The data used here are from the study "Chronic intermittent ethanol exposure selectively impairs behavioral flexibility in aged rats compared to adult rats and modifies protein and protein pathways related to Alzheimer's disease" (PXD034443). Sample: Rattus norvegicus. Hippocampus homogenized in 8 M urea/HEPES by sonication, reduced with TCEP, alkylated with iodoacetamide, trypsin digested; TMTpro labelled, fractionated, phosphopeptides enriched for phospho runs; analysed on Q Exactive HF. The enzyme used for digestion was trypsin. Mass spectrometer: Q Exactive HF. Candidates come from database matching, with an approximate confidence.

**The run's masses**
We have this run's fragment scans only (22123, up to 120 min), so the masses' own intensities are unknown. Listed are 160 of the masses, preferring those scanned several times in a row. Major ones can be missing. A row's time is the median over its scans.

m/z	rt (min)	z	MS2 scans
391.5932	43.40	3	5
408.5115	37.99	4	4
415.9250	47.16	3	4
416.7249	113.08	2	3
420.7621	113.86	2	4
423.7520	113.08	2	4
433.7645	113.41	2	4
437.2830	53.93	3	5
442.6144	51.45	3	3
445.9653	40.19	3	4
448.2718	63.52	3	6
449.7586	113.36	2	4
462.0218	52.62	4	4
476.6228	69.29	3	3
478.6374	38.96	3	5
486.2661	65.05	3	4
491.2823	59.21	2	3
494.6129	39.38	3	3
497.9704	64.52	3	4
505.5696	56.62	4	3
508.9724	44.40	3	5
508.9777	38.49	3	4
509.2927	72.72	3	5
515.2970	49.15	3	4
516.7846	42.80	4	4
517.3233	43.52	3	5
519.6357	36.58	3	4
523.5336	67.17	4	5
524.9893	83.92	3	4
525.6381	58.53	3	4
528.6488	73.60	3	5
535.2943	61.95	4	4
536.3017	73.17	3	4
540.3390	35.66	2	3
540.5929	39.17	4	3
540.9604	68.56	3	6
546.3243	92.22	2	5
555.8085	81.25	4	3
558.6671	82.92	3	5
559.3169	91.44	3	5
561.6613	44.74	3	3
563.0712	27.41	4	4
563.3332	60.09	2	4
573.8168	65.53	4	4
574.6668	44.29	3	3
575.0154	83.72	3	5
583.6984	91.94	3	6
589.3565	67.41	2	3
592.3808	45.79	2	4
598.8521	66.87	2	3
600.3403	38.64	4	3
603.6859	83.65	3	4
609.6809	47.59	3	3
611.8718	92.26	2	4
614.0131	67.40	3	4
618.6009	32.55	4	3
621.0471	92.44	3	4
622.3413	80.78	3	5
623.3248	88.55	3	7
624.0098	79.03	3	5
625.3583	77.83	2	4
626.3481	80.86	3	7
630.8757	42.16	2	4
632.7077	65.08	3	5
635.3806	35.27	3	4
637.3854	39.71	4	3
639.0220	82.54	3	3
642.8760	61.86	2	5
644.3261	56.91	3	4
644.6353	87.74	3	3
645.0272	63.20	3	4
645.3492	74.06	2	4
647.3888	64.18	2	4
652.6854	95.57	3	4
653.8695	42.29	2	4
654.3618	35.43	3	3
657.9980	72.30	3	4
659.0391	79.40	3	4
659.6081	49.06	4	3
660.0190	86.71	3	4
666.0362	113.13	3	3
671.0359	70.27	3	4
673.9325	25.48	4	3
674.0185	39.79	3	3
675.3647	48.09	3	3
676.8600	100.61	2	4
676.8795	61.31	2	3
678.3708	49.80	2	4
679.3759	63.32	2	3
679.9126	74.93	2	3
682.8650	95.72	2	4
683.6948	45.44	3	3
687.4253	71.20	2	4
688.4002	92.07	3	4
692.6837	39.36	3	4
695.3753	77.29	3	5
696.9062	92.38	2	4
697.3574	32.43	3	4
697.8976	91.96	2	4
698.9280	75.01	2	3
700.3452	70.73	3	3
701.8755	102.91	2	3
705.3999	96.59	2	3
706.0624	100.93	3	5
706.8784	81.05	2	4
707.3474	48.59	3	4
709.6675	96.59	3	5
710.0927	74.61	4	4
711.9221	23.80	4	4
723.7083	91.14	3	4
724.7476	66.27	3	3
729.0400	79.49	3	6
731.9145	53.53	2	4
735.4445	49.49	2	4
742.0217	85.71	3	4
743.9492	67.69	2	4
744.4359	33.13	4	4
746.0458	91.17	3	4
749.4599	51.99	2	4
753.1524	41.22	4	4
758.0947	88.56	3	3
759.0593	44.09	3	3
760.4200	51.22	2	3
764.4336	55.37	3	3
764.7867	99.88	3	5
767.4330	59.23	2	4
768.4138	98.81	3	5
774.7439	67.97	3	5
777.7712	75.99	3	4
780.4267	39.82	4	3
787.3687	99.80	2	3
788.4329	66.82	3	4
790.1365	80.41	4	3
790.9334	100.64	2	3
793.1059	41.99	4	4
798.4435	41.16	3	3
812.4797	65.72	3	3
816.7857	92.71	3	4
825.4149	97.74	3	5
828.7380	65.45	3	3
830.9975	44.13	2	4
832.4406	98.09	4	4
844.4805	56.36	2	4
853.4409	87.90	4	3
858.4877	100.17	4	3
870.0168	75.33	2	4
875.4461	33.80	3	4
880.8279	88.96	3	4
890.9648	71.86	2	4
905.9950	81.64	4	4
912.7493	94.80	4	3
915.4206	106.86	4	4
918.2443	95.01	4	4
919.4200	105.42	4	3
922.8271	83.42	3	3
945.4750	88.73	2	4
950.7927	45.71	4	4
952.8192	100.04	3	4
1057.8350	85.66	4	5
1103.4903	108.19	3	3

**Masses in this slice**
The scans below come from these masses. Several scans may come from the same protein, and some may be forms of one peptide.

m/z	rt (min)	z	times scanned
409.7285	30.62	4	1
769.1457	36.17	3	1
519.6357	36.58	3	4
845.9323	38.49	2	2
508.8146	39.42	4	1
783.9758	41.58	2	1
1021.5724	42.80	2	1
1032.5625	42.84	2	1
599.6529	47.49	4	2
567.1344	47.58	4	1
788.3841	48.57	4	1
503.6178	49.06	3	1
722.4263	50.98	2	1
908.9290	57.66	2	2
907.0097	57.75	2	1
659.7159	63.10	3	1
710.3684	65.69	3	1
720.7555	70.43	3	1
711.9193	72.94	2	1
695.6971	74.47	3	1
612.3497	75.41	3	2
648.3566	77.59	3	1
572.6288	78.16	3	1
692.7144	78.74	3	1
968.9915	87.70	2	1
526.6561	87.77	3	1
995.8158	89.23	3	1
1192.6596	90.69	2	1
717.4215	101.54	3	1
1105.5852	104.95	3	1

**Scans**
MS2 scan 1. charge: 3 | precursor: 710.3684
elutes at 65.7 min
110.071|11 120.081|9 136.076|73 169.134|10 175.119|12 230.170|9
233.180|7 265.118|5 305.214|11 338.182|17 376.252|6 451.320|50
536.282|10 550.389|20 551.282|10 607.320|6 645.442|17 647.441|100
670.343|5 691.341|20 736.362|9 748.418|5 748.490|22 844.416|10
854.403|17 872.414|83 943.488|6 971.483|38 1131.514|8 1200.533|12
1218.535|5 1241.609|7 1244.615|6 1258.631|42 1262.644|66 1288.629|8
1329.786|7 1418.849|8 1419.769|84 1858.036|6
Best candidate: [+304.2071]-MDGTYVC[+57.0215]SYTPVK[+304.2071] (firm, 99%)
Identified fragments:
mz,ion
451.320,y1
550.389,y2
647.441,y3
748.490,y4
551.282,b2
872.414,b5
971.483,b6
1131.514,b7
1218.535,b8
691.341,b4-H2O
854.403,b5-H2O
1200.533,b8-H2O
844.416,a5
943.488,a6
265.118,int TY
136.076,imm(Y)
305.214,intact tag

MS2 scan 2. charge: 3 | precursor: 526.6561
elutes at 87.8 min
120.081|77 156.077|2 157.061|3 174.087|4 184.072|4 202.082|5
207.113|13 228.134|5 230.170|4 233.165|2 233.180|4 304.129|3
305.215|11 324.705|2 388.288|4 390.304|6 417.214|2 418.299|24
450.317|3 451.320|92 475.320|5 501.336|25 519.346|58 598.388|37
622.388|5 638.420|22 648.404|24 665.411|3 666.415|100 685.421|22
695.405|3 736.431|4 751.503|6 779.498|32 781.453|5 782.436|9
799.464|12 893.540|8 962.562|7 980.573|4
Best candidate: [+304.2071]-LTFLNSFK[+304.2071] (firm, 99%)
Identified fragments:
mz,ion
451.320,y1
598.388,y2
685.421,y3
799.464,y4
418.299,b1
519.346,b2
666.415,b3
779.498,b4
893.540,b5
980.573,b6
781.453,y4-H2O
782.436,y4-NH3
501.336,b2-H2O
648.404,b3-H2O
962.562,b6-H2O
390.304,a1
638.420,a3
751.503,a4
174.087,int NS-CO
184.072,int NS-H2O
202.082,int NS
228.134,int LN
120.081,imm(F)
305.215,intact tag

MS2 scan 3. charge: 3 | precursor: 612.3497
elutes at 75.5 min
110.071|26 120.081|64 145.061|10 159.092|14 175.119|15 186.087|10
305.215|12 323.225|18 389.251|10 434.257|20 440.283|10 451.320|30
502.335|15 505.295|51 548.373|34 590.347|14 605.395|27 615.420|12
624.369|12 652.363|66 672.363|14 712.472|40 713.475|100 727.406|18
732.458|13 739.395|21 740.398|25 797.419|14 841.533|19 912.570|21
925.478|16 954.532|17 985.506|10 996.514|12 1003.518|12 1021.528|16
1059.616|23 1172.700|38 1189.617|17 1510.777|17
Best candidate: [+304.2071]-EAFSGQAQPLLTLR (firm, 99%)
Identified fragments:
mz,ion
175.119,y1
389.251,y3
502.335,y4
615.420,y5
712.472,y6
434.257,b1
505.295,b2
652.363,b3
739.395,b4
624.369,a3
120.081,imm(F)
305.215,intact tag

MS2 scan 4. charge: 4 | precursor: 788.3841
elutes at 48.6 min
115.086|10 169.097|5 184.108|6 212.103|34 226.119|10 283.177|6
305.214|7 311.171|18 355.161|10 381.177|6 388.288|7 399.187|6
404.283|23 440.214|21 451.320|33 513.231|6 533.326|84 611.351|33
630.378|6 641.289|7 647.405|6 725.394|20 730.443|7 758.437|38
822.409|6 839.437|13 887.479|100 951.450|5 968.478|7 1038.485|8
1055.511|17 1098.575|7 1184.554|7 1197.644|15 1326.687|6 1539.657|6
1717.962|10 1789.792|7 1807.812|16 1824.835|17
Best candidate: [+304.2071]-VEPQEPNVEPATENQESENNC[+57.0215]K[+304.2071] (firm, 99%)
Identified fragments:
mz,ion
451.320,y1
611.351,y2
725.394,y3
839.437,y4
968.478,y5
1055.511,y6
1184.554,y7
1824.835,y13
404.283,b1
533.326,b2
630.378,b3
758.437,b4
887.479,b5
1098.575,b7
1197.644,b8
1326.687,b9
822.409,y4-NH3
951.450,y5-NH3
1038.485,y6-NH3
1807.812,y13-NH3
730.443,a4
169.097,int PA
184.108,int PN-CO
212.103,int PN
226.119,int PQ
311.171,int PNV
355.161,int EPQ
399.187,int EPAT
440.214,int EPNV
513.231,int PATEN
641.289,int PATENQ
305.214,intact tag

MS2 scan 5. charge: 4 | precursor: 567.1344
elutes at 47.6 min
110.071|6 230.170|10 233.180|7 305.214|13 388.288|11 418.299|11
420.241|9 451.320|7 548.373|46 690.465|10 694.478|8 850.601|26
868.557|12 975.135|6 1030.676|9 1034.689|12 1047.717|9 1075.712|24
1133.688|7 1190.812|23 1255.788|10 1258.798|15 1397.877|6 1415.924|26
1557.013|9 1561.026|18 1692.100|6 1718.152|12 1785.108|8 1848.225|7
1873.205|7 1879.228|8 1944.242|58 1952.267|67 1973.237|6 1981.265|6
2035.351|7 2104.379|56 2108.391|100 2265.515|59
Best candidate: [+304.2071]-LK[+304.2071]PGAPLK[+304.2071]PK[+304.2071] (firm, 99%)
Identified fragments:
mz,ion
451.320,y1
548.373,y2
1190.812,y5
1415.924,y8
1848.225,y9
418.299,b1
850.601,b2
1075.712,b5
1718.152,b8
1047.717,a5
2265.515,precursor
868.557,int PGAPLK[+304.2071]
305.214,intact tag

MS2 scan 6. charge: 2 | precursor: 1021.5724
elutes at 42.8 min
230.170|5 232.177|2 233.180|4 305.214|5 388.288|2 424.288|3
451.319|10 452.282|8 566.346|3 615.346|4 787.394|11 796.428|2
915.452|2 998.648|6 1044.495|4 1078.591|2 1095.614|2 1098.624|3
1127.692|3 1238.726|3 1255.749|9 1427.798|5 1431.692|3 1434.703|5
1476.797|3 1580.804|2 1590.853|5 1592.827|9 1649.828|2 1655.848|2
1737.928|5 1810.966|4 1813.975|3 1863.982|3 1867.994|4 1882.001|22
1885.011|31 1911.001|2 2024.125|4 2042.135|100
Best candidate: [+304.2071]-FYGDQEK[+304.2071]DK[+304.2071] (firm, 99%)
Identified fragments:
mz,ion
451.319,y1
566.346,y2
998.648,y3
1127.692,y4
1255.749,y5
1427.798,y7
1590.853,y8
452.282,b1
615.346,b2
787.394,b4
915.452,b5
1044.495,b6
1476.797,b7
1238.726,y5-NH3
424.288,a1
2042.135,precursor
305.214,intact tag

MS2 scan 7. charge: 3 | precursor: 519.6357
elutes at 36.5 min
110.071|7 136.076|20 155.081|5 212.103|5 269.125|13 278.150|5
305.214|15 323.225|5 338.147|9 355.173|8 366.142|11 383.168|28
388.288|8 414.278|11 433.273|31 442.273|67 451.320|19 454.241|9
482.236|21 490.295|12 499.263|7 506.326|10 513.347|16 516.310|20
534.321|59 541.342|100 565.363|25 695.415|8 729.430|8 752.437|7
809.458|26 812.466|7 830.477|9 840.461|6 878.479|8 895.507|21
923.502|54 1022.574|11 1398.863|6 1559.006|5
Best candidate: [+304.2071]-QTPPTYNK[+304.2071] (firm, 98%)
Identified fragments:
mz,ion
451.320,y1
565.363,y2
433.273,b1
534.321,b2
516.310,b2-H2O
506.326,a2
136.076,imm(Y)
305.214,intact tag

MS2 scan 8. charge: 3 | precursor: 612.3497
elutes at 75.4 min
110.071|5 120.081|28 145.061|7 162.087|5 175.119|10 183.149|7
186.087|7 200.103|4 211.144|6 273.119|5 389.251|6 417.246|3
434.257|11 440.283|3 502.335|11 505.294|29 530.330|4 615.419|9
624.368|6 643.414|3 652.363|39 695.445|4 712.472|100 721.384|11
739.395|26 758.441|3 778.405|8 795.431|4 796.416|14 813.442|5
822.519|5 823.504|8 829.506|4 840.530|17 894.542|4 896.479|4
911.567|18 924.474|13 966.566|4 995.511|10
The same precursor as scan 3 and at about the same time. Shared peaks include scan 3's b2, b3, b4, y1, y3, y4, y5 and y6.
Best candidate: [+304.2071]-EAFSGQAQPLLTLR (firm, 99%)
Identified fragments:
mz,ion
175.119,y1
389.251,y3
502.335,y4
615.419,y5
712.472,y6
840.530,y7
911.567,y8
434.257,b1
505.294,b2
652.363,b3
739.395,b4
796.416,b5
924.474,b6
995.511,b7
695.445,y6-NH3
822.519,y7-H2O
823.504,y7-NH3
894.542,y8-NH3
721.384,b4-H2O
778.405,b5-H2O
624.368,a3
896.479,a6
145.061,int SG
183.149,int PL-CO
186.087,int GQ
200.103,int QA
211.144,int PL
273.119,int SGQ
120.081,imm(F)

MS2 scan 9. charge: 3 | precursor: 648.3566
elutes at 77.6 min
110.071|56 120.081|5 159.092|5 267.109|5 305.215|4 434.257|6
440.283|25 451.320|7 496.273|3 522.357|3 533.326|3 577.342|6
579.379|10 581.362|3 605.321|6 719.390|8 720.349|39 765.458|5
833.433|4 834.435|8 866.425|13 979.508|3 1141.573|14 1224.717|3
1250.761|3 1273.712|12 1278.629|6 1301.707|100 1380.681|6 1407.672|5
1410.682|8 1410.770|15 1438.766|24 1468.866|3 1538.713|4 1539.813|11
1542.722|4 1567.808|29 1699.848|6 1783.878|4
Best candidate: [+304.2071]-DLGEM[+15.9949]LQAWGAK[+304.2071] (good, 90%)
Identified fragments:
mz,ion
451.320,y1
522.357,y2
579.379,y3
765.458,y4
533.326,b2
719.390,b4
866.425,b5
979.508,b6
159.092,imm(W)
305.215,intact tag

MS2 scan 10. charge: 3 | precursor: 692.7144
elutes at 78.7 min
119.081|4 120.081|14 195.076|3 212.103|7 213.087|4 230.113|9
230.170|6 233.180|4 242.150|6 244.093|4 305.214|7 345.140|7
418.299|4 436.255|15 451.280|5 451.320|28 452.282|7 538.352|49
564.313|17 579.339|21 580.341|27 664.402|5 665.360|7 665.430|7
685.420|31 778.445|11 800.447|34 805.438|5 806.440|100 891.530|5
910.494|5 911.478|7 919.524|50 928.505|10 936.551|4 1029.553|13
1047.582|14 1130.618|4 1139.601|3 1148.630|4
Best candidate: [+304.2071]-MQELLQTQDFSK[+304.2071] (firm, 99%)
Identified fragments:
mz,ion
451.320,y1
538.352,y2
685.420,y3
800.447,y4
928.505,y5
1029.553,y6
436.255,b1
564.313,b2
806.440,b4
919.524,b5
1047.582,b6
1148.630,b7
910.494,y5-H2O
911.478,y5-NH3
1139.601,y7-H2O
1130.618,b7-H2O
665.360,a3
778.445,a4
891.530,a5
212.103,int QT-H2O
230.113,int QT
242.150,int LQ
244.093,int QD
345.140,int TQD
120.081,imm(F)
305.214,intact tag

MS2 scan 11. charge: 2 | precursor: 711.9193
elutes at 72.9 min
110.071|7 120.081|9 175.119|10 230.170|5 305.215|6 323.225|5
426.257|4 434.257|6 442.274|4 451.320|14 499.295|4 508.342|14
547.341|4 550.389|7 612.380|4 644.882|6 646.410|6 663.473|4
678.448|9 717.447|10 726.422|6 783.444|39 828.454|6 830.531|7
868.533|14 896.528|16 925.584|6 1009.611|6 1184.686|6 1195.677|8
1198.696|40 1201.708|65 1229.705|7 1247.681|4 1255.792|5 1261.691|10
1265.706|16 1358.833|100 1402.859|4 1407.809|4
Best candidate: [+304.2071]-ELVALM[+15.9949]SAIR (good, 90%)
Identified fragments:
mz,ion
175.119,y1
434.257,b1
547.341,b2
646.410,b3
717.447,b4
830.531,b5
925.584,y9-CH4SO
305.215,intact tag

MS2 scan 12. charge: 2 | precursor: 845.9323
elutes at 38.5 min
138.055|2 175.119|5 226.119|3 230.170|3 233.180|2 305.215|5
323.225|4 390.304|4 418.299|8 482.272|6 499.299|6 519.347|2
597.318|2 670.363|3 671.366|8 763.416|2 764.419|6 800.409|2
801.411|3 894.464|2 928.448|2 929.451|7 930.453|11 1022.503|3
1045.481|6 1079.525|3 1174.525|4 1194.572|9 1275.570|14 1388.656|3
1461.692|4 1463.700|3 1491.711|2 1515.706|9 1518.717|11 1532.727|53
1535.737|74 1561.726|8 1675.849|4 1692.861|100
Best candidate: [+304.2071]-LTEDEEGNPQVR (good, 90%)
Identified fragments:
mz,ion
175.119,y1
499.299,y4
670.363,y6
928.448,y8
418.299,b1
519.347,b2
763.416,b4
482.272,y4-NH3
390.304,a1
305.215,intact tag

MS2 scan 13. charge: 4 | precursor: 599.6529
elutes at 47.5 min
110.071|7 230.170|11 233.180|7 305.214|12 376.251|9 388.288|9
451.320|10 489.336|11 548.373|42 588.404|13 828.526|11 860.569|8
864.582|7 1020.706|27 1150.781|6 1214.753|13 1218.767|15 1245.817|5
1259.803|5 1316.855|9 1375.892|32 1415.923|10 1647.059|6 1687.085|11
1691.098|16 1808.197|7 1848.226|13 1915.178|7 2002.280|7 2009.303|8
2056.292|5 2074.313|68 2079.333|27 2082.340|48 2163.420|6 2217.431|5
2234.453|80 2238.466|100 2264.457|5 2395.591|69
Best candidate: [+304.2071]-ALVK[+304.2071]PQAVK[+304.2071]PK[+304.2071] (firm, 99%)
Identified fragments:
mz,ion
451.320,y1
548.373,y2
1150.781,y5
1375.892,y7
1808.197,y8
376.251,b1
489.336,b2
588.404,b3
1020.706,b4
1245.817,b6
1316.855,b7
1415.923,b8
1848.226,b9
2395.591,precursor
828.526,int PQAVK[+304.2071]
305.214,intact tag

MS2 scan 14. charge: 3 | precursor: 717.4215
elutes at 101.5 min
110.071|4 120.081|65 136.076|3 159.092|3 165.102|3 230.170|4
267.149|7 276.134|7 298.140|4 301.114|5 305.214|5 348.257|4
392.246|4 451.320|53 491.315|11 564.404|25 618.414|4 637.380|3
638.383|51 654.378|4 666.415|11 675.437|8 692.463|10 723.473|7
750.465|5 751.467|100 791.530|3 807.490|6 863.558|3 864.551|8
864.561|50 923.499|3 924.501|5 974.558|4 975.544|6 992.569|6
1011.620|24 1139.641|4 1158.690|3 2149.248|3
Best candidate: [+304.2071]-SVFIIFFQGDQLK[+304.2071] (firm, 99%)
Identified fragments:
mz,ion
451.320,y1
564.404,y2
692.463,y3
807.490,y4
992.569,y6
1139.641,y7
392.246,b1
491.315,b2
638.383,b3
751.467,b4
864.551,b5
1011.620,b6
1158.690,b7
675.437,y3-NH3
974.558,y6-H2O
975.544,y6-NH3
723.473,a4
276.134,int FQ
301.114,int QGD
120.081,imm(F)
305.214,intact tag

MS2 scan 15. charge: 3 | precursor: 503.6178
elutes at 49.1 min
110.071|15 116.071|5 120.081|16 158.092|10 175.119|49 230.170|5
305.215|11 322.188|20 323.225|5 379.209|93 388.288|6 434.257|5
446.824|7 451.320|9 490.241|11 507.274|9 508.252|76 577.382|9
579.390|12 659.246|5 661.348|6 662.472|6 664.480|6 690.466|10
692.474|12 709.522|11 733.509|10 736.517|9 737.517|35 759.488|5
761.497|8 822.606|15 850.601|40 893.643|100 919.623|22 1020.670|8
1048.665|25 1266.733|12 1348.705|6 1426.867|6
Best candidate: [+304.2071]-K[+304.2071]IC[+47.9847]EGFR (good, 90%)
Identified fragments:
mz,ion
175.119,y1
322.188,y2
379.209,y3
508.252,y4
659.246,y5
737.517,b1
850.601,b2
158.092,y1-NH3
490.241,y4-H2O
709.522,a1
822.606,a2
120.081,imm(F)
305.215,intact tag

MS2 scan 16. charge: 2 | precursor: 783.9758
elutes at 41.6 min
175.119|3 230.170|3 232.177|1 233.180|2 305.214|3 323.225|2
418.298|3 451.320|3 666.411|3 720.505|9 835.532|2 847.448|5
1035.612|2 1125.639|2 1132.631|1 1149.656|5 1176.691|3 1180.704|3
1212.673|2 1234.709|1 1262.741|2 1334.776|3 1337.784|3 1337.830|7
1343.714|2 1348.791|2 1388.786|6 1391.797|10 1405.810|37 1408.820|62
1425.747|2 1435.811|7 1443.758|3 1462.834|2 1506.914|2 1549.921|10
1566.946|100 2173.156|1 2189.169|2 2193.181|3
Best candidate: [+304.2071]-LNAEDIK[+304.2071]R (good, 90%)
Identified fragments:
mz,ion
175.119,y1
720.505,y3
835.532,y4
1035.612,y6
1149.656,y7
418.298,b1
847.448,b5
1132.631,y7-NH3
1566.946,precursor
305.214,intact tag
Looks chimeric with: [+304.2071]-K[+304.2071]GTDDSMTLQSQK[+304.2071] (3+, m/z 784.44): y1 451.320, y3 666.411, b5 1125.639, b6 1212.673, b7 1343.714

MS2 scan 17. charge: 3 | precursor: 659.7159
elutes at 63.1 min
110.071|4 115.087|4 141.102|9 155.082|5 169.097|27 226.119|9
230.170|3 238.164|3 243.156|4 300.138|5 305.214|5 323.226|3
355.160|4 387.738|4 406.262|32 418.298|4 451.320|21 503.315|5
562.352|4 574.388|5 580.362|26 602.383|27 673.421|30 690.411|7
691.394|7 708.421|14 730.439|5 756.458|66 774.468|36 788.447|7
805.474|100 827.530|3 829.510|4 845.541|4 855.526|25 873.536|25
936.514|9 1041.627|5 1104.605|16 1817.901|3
Best candidate: [+304.2071]-TPVATVPAMPQEK[+304.2071] (firm, 99%)
Identified fragments:
mz,ion
451.320,y1
580.362,y2
708.421,y3
805.474,y4
936.514,y5
1104.605,y7
406.262,b1
503.315,b2
602.383,b3
673.421,b4
774.468,b5
873.536,b6
1041.627,b8
562.352,y2-H2O
690.411,y3-H2O
691.394,y3-NH3
788.447,y4-NH3
756.458,b5-H2O
855.526,b6-H2O
574.388,a3
845.541,a6
141.102,int PA-CO
169.097,int PA
226.119,int PQ
300.138,int PAM
355.160,int PQE
305.214,intact tag

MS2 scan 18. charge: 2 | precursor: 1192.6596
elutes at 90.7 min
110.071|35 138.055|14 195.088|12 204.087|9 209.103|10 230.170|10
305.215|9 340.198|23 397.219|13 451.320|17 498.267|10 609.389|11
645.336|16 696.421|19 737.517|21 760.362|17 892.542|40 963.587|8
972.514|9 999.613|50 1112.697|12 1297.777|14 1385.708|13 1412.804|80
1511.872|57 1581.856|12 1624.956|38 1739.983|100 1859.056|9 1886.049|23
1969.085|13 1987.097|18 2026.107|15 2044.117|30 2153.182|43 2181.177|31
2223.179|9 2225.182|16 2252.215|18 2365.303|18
Best candidate: unknown

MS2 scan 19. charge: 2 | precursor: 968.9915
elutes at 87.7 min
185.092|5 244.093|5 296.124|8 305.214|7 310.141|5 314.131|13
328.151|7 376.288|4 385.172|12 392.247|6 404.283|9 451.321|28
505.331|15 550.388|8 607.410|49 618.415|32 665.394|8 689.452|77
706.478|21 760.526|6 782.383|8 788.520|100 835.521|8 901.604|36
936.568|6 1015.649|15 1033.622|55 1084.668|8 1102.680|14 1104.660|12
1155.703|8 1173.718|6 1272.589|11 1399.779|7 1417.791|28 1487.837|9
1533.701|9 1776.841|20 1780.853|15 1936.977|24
Best candidate: [+304.2071]-VFNPYTEFPEFSR (good, 90%)
Identified fragments:
mz,ion
782.383,y6
1272.589,y10
1533.701,y12
404.283,b1
665.394,b3
376.288,a1
1936.977,precursor
305.214,intact tag

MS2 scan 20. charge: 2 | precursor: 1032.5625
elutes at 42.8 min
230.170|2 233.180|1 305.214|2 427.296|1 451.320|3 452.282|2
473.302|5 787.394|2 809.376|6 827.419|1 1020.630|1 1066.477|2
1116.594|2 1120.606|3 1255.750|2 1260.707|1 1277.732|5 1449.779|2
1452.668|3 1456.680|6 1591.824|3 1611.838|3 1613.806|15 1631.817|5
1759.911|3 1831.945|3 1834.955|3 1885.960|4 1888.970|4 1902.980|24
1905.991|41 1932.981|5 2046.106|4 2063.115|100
Best candidate: [+304.2071]-FYGDQEK[+304.2071]DK[+304.2071] plus a sodium ion in place of a proton (+21.982 Da), site not determined (tentative, 40%)
Identified fragments:
mz,ion
451.320,y1
1277.732,y5
1449.779,y7
452.282,b1
787.394,b4
1066.477,b6
1613.806,b8
1260.707,y5-NH3
305.214,intact tag

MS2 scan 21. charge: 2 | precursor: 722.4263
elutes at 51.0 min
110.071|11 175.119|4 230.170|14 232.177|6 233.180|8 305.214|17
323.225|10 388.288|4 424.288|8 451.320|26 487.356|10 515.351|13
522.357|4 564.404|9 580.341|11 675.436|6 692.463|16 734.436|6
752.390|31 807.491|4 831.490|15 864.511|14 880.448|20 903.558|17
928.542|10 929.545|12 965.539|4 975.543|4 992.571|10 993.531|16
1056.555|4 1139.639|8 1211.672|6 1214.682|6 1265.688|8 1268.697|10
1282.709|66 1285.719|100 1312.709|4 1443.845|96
Against scan 14, the neutral mass is about 706.40 Da lighter. Recurring here: that scan's y1, y2, y3, y4 and y6.
Best candidate: [+304.2071]-FQGDQLK[+304.2071] (firm, 99%)
Identified fragments:
mz,ion
451.320,y1
564.404,y2
692.463,y3
807.491,y4
864.511,y5
992.571,y6
580.341,b2
752.390,b4
880.448,b5
993.531,b6
675.436,y3-NH3
975.543,y6-NH3
424.288,a1
965.539,a6
1443.845,precursor
305.214,intact tag

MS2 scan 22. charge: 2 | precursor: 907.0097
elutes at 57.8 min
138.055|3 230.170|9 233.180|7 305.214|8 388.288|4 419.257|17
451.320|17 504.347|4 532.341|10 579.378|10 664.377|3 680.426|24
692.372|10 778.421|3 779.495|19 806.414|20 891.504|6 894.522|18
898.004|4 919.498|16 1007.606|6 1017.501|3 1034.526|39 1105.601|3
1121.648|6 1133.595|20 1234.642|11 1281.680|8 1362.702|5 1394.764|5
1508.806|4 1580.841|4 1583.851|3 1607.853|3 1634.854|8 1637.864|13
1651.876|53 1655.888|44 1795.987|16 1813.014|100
Best candidate: [+304.2071]-NLC[+57.0215]NIDVTQK[+304.2071] (firm, 99%)
Identified fragments:
mz,ion
451.320,y1
579.378,y2
680.426,y3
779.495,y4
894.522,y5
1007.606,y6
1121.648,y7
1281.680,y8
1394.764,y9
419.257,b1
532.341,b2
692.372,b3
806.414,b4
919.498,b5
1034.526,b6
1133.595,b7
1234.642,b8
1362.702,b9
1017.501,b6-NH3
504.347,a2
664.377,a3
778.421,a4
891.504,a5
1105.601,a7
898.004,precursor-H2O++
1813.014,precursor
305.214,intact tag

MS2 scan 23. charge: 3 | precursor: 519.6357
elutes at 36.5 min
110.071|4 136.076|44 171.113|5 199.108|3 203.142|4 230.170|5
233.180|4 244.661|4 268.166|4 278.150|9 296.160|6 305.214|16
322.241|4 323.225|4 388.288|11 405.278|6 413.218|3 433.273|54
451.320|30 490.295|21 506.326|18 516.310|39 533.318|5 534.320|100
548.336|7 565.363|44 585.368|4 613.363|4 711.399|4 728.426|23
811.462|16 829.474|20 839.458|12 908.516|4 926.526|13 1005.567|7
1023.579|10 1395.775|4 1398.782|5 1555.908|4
The same precursor as scan 7 and at about the same time. Recurring here: that scan's b1, b2, y1 and y2.
Best candidate: [+304.2071]-QTPPTYNK[+304.2071] (firm, 99%)
Identified fragments:
mz,ion
451.320,y1
565.363,y2
926.526,y5
1023.579,y6
433.273,b1
534.320,b2
728.426,b4
829.474,b5
548.336,y2-NH3
908.516,y5-H2O
1005.567,y6-H2O
516.310,b2-H2O
613.363,b3-H2O
711.399,b4-NH3
811.462,b5-H2O
405.278,a1
506.326,a2
171.113,int TP-CO
199.108,int TP
278.150,int TPP-H2O
296.160,int TPP
136.076,imm(Y)
305.214,intact tag

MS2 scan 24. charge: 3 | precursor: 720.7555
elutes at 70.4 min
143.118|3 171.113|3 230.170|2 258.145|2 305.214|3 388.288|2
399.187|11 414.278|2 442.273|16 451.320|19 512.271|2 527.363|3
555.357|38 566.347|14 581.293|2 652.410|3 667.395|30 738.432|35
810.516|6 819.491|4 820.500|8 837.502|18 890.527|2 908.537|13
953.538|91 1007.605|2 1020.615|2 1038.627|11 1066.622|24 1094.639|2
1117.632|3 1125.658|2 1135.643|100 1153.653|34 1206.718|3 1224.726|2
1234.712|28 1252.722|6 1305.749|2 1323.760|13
Best candidate: [+304.2071]-HLPSVDISVAVATDK[+304.2071] (firm, 99%)
Identified fragments:
mz,ion
451.320,y1
566.347,y2
667.395,y3
738.432,y4
837.502,y5
908.537,y6
1007.605,y7
1094.639,y8
442.273,b1
555.357,b2
652.410,b3
953.538,b6
1066.622,b7
1153.653,b8
1252.722,b9
1323.760,b10
819.491,y5-H2O
890.527,y6-H2O
820.500,b5-H2O
1135.643,b8-H2O
1234.712,b9-H2O
1305.749,b10-H2O
414.278,a1
527.363,a2
1038.627,a7
1125.658,a8
1224.726,a9
143.118,int VA-CO
171.113,int VA
258.145,int SVA
399.187,int PSVD
512.271,int PSVDI
305.214,intact tag

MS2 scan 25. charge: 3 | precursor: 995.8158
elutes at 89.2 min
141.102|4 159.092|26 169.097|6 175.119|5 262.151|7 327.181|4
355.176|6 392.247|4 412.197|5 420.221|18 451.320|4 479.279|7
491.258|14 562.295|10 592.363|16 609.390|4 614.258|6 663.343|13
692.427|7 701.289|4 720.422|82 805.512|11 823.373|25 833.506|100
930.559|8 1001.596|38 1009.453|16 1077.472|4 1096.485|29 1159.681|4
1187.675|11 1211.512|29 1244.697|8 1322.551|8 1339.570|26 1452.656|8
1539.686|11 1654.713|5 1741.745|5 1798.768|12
Best candidate: [+304.2071]-SSLQLPAWGSDSLQDSWC[+57.0215]TAAGTSR (firm, 99%)
Identified fragments:
mz,ion
175.119,y1
262.151,y2
420.221,y4
491.258,y5
562.295,y6
663.343,y7
823.373,y8
1009.453,y9
1096.485,y10
1211.512,y11
1339.570,y12
1452.656,y13
1539.686,y14
1654.713,y15
1741.745,y16
1798.768,y17
392.247,b1
479.279,b2
592.363,b3
720.422,b4
833.506,b5
930.559,b6
1001.596,b7
1187.675,b8
1244.697,b9
1322.551,y12-NH3
692.427,a4
805.512,a5
1159.681,a8
141.102,int PA-CO
169.097,int PA
355.176,int PAW
412.197,int PAWG
614.258,int PAWGSD
159.092,imm(W)

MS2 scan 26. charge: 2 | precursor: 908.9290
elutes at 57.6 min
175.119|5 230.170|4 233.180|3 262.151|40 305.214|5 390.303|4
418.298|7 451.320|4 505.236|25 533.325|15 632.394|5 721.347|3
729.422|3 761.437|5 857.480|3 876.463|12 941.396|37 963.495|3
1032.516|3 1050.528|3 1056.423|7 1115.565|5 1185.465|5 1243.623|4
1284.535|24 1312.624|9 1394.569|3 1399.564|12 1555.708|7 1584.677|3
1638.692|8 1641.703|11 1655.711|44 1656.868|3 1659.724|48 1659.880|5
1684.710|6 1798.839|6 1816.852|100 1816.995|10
Best candidate: [+304.2071]-LDVEDSSFDQDSR (firm, 99%)
Identified fragments:
mz,ion
175.119,y1
262.151,y2
505.236,y4
941.396,y8
1056.423,y9
1185.465,y10
1284.535,y11
1399.564,y12
418.298,b1
533.325,b2
632.394,b3
761.437,b4
876.463,b5
963.495,b6
1050.528,b7
1312.624,b9
1555.708,b11
1032.516,b7-H2O
390.303,a1
1816.852,precursor
305.214,intact tag

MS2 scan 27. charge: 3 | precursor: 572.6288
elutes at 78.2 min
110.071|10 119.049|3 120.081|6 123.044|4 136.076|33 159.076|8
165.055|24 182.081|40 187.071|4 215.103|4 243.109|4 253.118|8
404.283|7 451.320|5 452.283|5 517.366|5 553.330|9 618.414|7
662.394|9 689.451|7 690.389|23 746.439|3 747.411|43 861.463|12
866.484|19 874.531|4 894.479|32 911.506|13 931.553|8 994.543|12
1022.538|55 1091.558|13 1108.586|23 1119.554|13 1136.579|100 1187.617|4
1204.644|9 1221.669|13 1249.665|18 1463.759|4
Best candidate: [+304.2071]-FTHGFQNIVDAY (firm, 99%)
Identified fragments:
mz,ion
182.081,y1
253.118,y2
452.283,b1
553.330,b2
690.389,b3
747.411,b4
894.479,b5
1022.538,b6
1136.579,b7
1249.665,b8
1463.759,b10
1119.554,b7-NH3
662.394,a3
866.484,a5
994.543,a6
1108.586,a7
1221.669,a8
159.076,int DA-CO
187.071,int DA
215.103,int VD
243.109,int QN
110.071,imm(H)
120.081,imm(F)
136.076,imm(Y)

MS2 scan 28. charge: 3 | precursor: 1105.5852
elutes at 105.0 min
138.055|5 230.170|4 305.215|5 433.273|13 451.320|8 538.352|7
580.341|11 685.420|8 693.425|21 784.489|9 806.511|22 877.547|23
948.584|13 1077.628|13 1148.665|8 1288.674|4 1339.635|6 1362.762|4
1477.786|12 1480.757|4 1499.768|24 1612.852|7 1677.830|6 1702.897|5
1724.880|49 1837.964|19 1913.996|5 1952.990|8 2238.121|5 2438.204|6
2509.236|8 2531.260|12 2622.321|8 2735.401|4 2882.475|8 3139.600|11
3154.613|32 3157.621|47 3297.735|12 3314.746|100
Best candidate: [+304.2071]-QFLLAAEAVDDIPFGITSNSDVFSK[+304.2071] + a sodium ion in place of a proton (+21.982 Da) (site open) (good, 90%)
Identified fragments:
mz,ion
451.320,y1
538.352,y2
685.420,y3
784.489,y4
1288.674,y9
1702.897,y13
1952.990,y15
2238.121,y18
2438.204,y20
2509.236,y21
2622.321,y22
2735.401,y23
2882.475,y24
433.273,b1
580.341,b2
693.425,b3
806.511,b4
877.547,b5
948.584,b6
1077.628,b7
1148.665,b8
1362.762,b10
1499.768,b11
1612.852,b12
1913.996,b15
2531.260,b21
3314.746,precursor
305.215,intact tag

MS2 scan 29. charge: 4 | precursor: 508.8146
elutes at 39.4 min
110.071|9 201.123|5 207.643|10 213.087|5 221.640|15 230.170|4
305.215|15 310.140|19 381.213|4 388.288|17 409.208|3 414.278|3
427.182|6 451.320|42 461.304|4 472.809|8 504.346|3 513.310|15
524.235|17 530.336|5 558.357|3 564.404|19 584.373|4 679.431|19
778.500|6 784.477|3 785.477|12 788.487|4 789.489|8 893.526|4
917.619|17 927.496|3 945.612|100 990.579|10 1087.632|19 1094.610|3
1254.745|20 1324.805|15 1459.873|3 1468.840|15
Best candidate: [+304.2071]-HAK[+304.2071]PPDVDLK[+304.2071] (firm, 99%)
Identified fragments:
mz,ion
451.320,y1
564.404,y2
679.431,y3
778.500,y4
893.526,y5
990.579,y6
1087.632,y7
221.640,b1++
513.310,b2
945.612,b3
1254.745,b6
1468.840,b8
414.278,a1
917.619,a3
213.087,int PD
310.140,int PPD
409.208,int PPDV
427.182,int PDVD
504.346,int AK[+304.2071]
524.235,int PPDVD
110.071,imm(H)
305.215,intact tag

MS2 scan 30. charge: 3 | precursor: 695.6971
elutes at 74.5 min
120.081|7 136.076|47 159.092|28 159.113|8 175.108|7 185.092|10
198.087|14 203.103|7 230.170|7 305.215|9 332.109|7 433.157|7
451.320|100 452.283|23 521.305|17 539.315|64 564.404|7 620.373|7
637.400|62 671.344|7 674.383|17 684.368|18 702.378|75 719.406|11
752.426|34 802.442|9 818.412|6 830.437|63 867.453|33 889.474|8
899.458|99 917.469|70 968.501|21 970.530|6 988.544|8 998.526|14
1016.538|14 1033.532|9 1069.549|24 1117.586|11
Best candidate: [+304.2071]-FSYQSVTTDDWK[+304.2071] (firm, 99%)
Identified fragments:
mz,ion
451.320,y1
637.400,y2
752.426,y3
867.453,y4
968.501,y5
1069.549,y6
452.283,b1
539.315,b2
702.378,b3
830.437,b4
917.469,b5
1016.538,b6
1117.586,b7
620.373,y2-NH3
521.305,b2-H2O
684.368,b3-H2O
899.458,b5-H2O
998.526,b6-H2O
674.383,a3
802.442,a4
889.474,a5
988.544,a6
175.108,int TT-CO
185.092,int TT-H2O
203.103,int TT
332.109,int TDD
433.157,int TTDD
120.081,imm(F)
136.076,imm(Y)
159.092,imm(W)
305.215,intact tag

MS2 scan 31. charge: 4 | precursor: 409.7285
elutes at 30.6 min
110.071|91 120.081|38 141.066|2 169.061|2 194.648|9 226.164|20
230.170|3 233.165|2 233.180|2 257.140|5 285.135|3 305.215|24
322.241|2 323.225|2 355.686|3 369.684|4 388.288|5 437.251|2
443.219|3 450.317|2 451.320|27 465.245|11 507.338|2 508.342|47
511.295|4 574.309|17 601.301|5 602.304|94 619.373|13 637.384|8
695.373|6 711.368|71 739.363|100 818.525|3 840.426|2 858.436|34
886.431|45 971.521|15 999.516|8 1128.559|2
Best candidate: [+304.2071]-C[+57.0215]HHFLEGK[+304.2071] (firm, 99%)
Identified fragments:
mz,ion
451.320,y1
226.164,y1++
508.342,y2
637.384,y3
465.245,b1
602.304,b2
739.363,b3
886.431,b4
999.516,b5
1128.559,b6
619.373,y3-H2O
437.251,a1
574.309,a2
711.368,a3
858.436,a4
971.521,a5
257.140,int HF-CO
285.135,int HF
110.071,imm(H)
120.081,imm(F)
305.215,intact tag

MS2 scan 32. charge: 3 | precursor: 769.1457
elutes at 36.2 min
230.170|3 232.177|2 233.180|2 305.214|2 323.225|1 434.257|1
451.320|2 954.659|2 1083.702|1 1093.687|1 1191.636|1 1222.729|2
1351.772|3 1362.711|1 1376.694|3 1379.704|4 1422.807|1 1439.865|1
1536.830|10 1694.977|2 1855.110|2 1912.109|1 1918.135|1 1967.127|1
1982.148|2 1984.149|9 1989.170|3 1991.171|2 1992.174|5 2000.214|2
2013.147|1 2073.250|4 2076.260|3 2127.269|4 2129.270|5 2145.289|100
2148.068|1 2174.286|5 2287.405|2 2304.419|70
Best candidate: [+304.2071]-EK[+304.2071]NLEEAK[+304.2071]K[+304.2071] (good, 90%)
Identified fragments:
mz,ion
451.320,y1
954.659,y3
1083.702,y4
1439.865,y7
434.257,b1
1093.687,b4
1222.729,b5
1351.772,b6
1422.807,b7
1855.110,b8
305.214,intact tag

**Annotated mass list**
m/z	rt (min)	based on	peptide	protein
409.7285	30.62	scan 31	[+304.2071]-C[+57.0215]HHFLEGK[+304.2071]	P4hb
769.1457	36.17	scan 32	[+304.2071]-EK[+304.2071]NLEEAK[+304.2071]K[+304.2071]	Nars1
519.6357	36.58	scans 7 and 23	[+304.2071]-QTPPTYNK[+304.2071]	Atp6v0a1
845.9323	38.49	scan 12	[+304.2071]-LTEDEEGNPQVR	Pdhx
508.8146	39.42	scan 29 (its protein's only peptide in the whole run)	[+304.2071]-HAK[+304.2071]PPDVDLK[+304.2071]	Clgn (rests on one peptide)
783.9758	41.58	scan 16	[+304.2071]-LNAEDIK[+304.2071]R	Acly
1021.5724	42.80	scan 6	[+304.2071]-FYGDQEK[+304.2071]DK[+304.2071]	Calr
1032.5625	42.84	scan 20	[+304.2071]-FYGDQEK[+304.2071]DK[+304.2071] plus a sodium ion in place of a proton (+21.982 Da), site not determined (only a guess)	Calr, if the peptide is right
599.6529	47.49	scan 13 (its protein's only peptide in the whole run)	[+304.2071]-ALVK[+304.2071]PQAVK[+304.2071]PK[+304.2071]	Rpl29 (rests on one peptide)
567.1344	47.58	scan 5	[+304.2071]-LK[+304.2071]PGAPLK[+304.2071]PK[+304.2071]	Flnb
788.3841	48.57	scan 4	[+304.2071]-VEPQEPNVEPATENQESENNC[+57.0215]K[+304.2071]	Prrc2c
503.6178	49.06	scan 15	[+304.2071]-K[+304.2071]IC[+47.9847]EGFR	Atp6v0a1
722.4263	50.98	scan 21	[+304.2071]-FQGDQLK[+304.2071]	Atp6v0a1
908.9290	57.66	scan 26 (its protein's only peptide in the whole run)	[+304.2071]-LDVEDSSFDQDSR	Ablim2 (or a close relative) (rests on one peptide)
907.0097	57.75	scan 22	[+304.2071]-NLC[+57.0215]NIDVTQK[+304.2071]	Atp6v0a1
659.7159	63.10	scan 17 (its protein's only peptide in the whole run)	[+304.2071]-TPVATVPAMPQEK[+304.2071]	Rrbp1 (rests on one peptide)
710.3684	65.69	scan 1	[+304.2071]-MDGTYVC[+57.0215]SYTPVK[+304.2071]	Flnb
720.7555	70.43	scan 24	[+304.2071]-HLPSVDISVAVATDK[+304.2071]	Pdhx
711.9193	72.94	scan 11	[+304.2071]-ELVALM[+15.9949]SAIR	Lta4h
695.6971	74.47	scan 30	[+304.2071]-FSYQSVTTDDWK[+304.2071]	Lta4h
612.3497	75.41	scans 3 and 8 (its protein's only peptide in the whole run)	[+304.2071]-EAFSGQAQPLLTLR	Tbc1d5 (rests on one peptide)
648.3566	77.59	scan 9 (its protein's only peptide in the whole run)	[+304.2071]-DLGEM[+15.9949]LQAWGAK[+304.2071]	Ccdc22 (rests on one peptide)
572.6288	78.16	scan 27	[+304.2071]-FTHGFQNIVDAY	Atp6v0a1
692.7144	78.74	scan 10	[+304.2071]-MQELLQTQDFSK[+304.2071]	Ehd1
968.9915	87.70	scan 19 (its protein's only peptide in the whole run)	[+304.2071]-VFNPYTEFPEFSR	Efhd1 (rests on one peptide)
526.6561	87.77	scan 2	[+304.2071]-LTFLNSFK[+304.2071]	Atp6v0a1
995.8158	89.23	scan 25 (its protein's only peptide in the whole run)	[+304.2071]-SSLQLPAWGSDSLQDSWC[+57.0215]TAAGTSR	Cpeb2 (rests on one peptide)
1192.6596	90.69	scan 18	unlabelled	-
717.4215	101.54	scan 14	[+304.2071]-SVFIIFFQGDQLK[+304.2071]	Atp6v0a1
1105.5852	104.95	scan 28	[+304.2071]-QFLLAAEAVDDIPFGITSNSDVFSK[+304.2071] + a sodium ion in place of a proton (+21.982 Da) (site open)	P4hb

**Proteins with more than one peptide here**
- Scans 1 and 5: 2 peptides of Filamin B (Flnb, A0A0G2JXT8). These scans cover residues 242-251 and 700-712 of its 2602 residues.
- Scans 2, 7, 14, 15, 21, 22, 23 and 27: 7 peptides of V-type proton ATPase 116 kDa subunit a 1 (Atp6v0a1, P25286). These scans cover residues 218-230, 235-241, 308-317, 359-366, 370-381 and 530-537 of its 838 residues.
- Scans 11 and 30: 2 peptides of Leukotriene A-4 hydrolase (Lta4h, P30349). These scans cover residues 166-175 and 415-426 of its 611 residues.
- Scans 12 and 24: 2 peptides of Ac1164 (Pdhx, Q7TQ85). These scans cover residues 344-358 and 489-500 of its 539 residues.
- Scans 28 and 31: 2 peptides of Protein disulfide-isomerase (P4hb, P04785). These scans cover residues 173-197 and 345-352 of its 509 residues.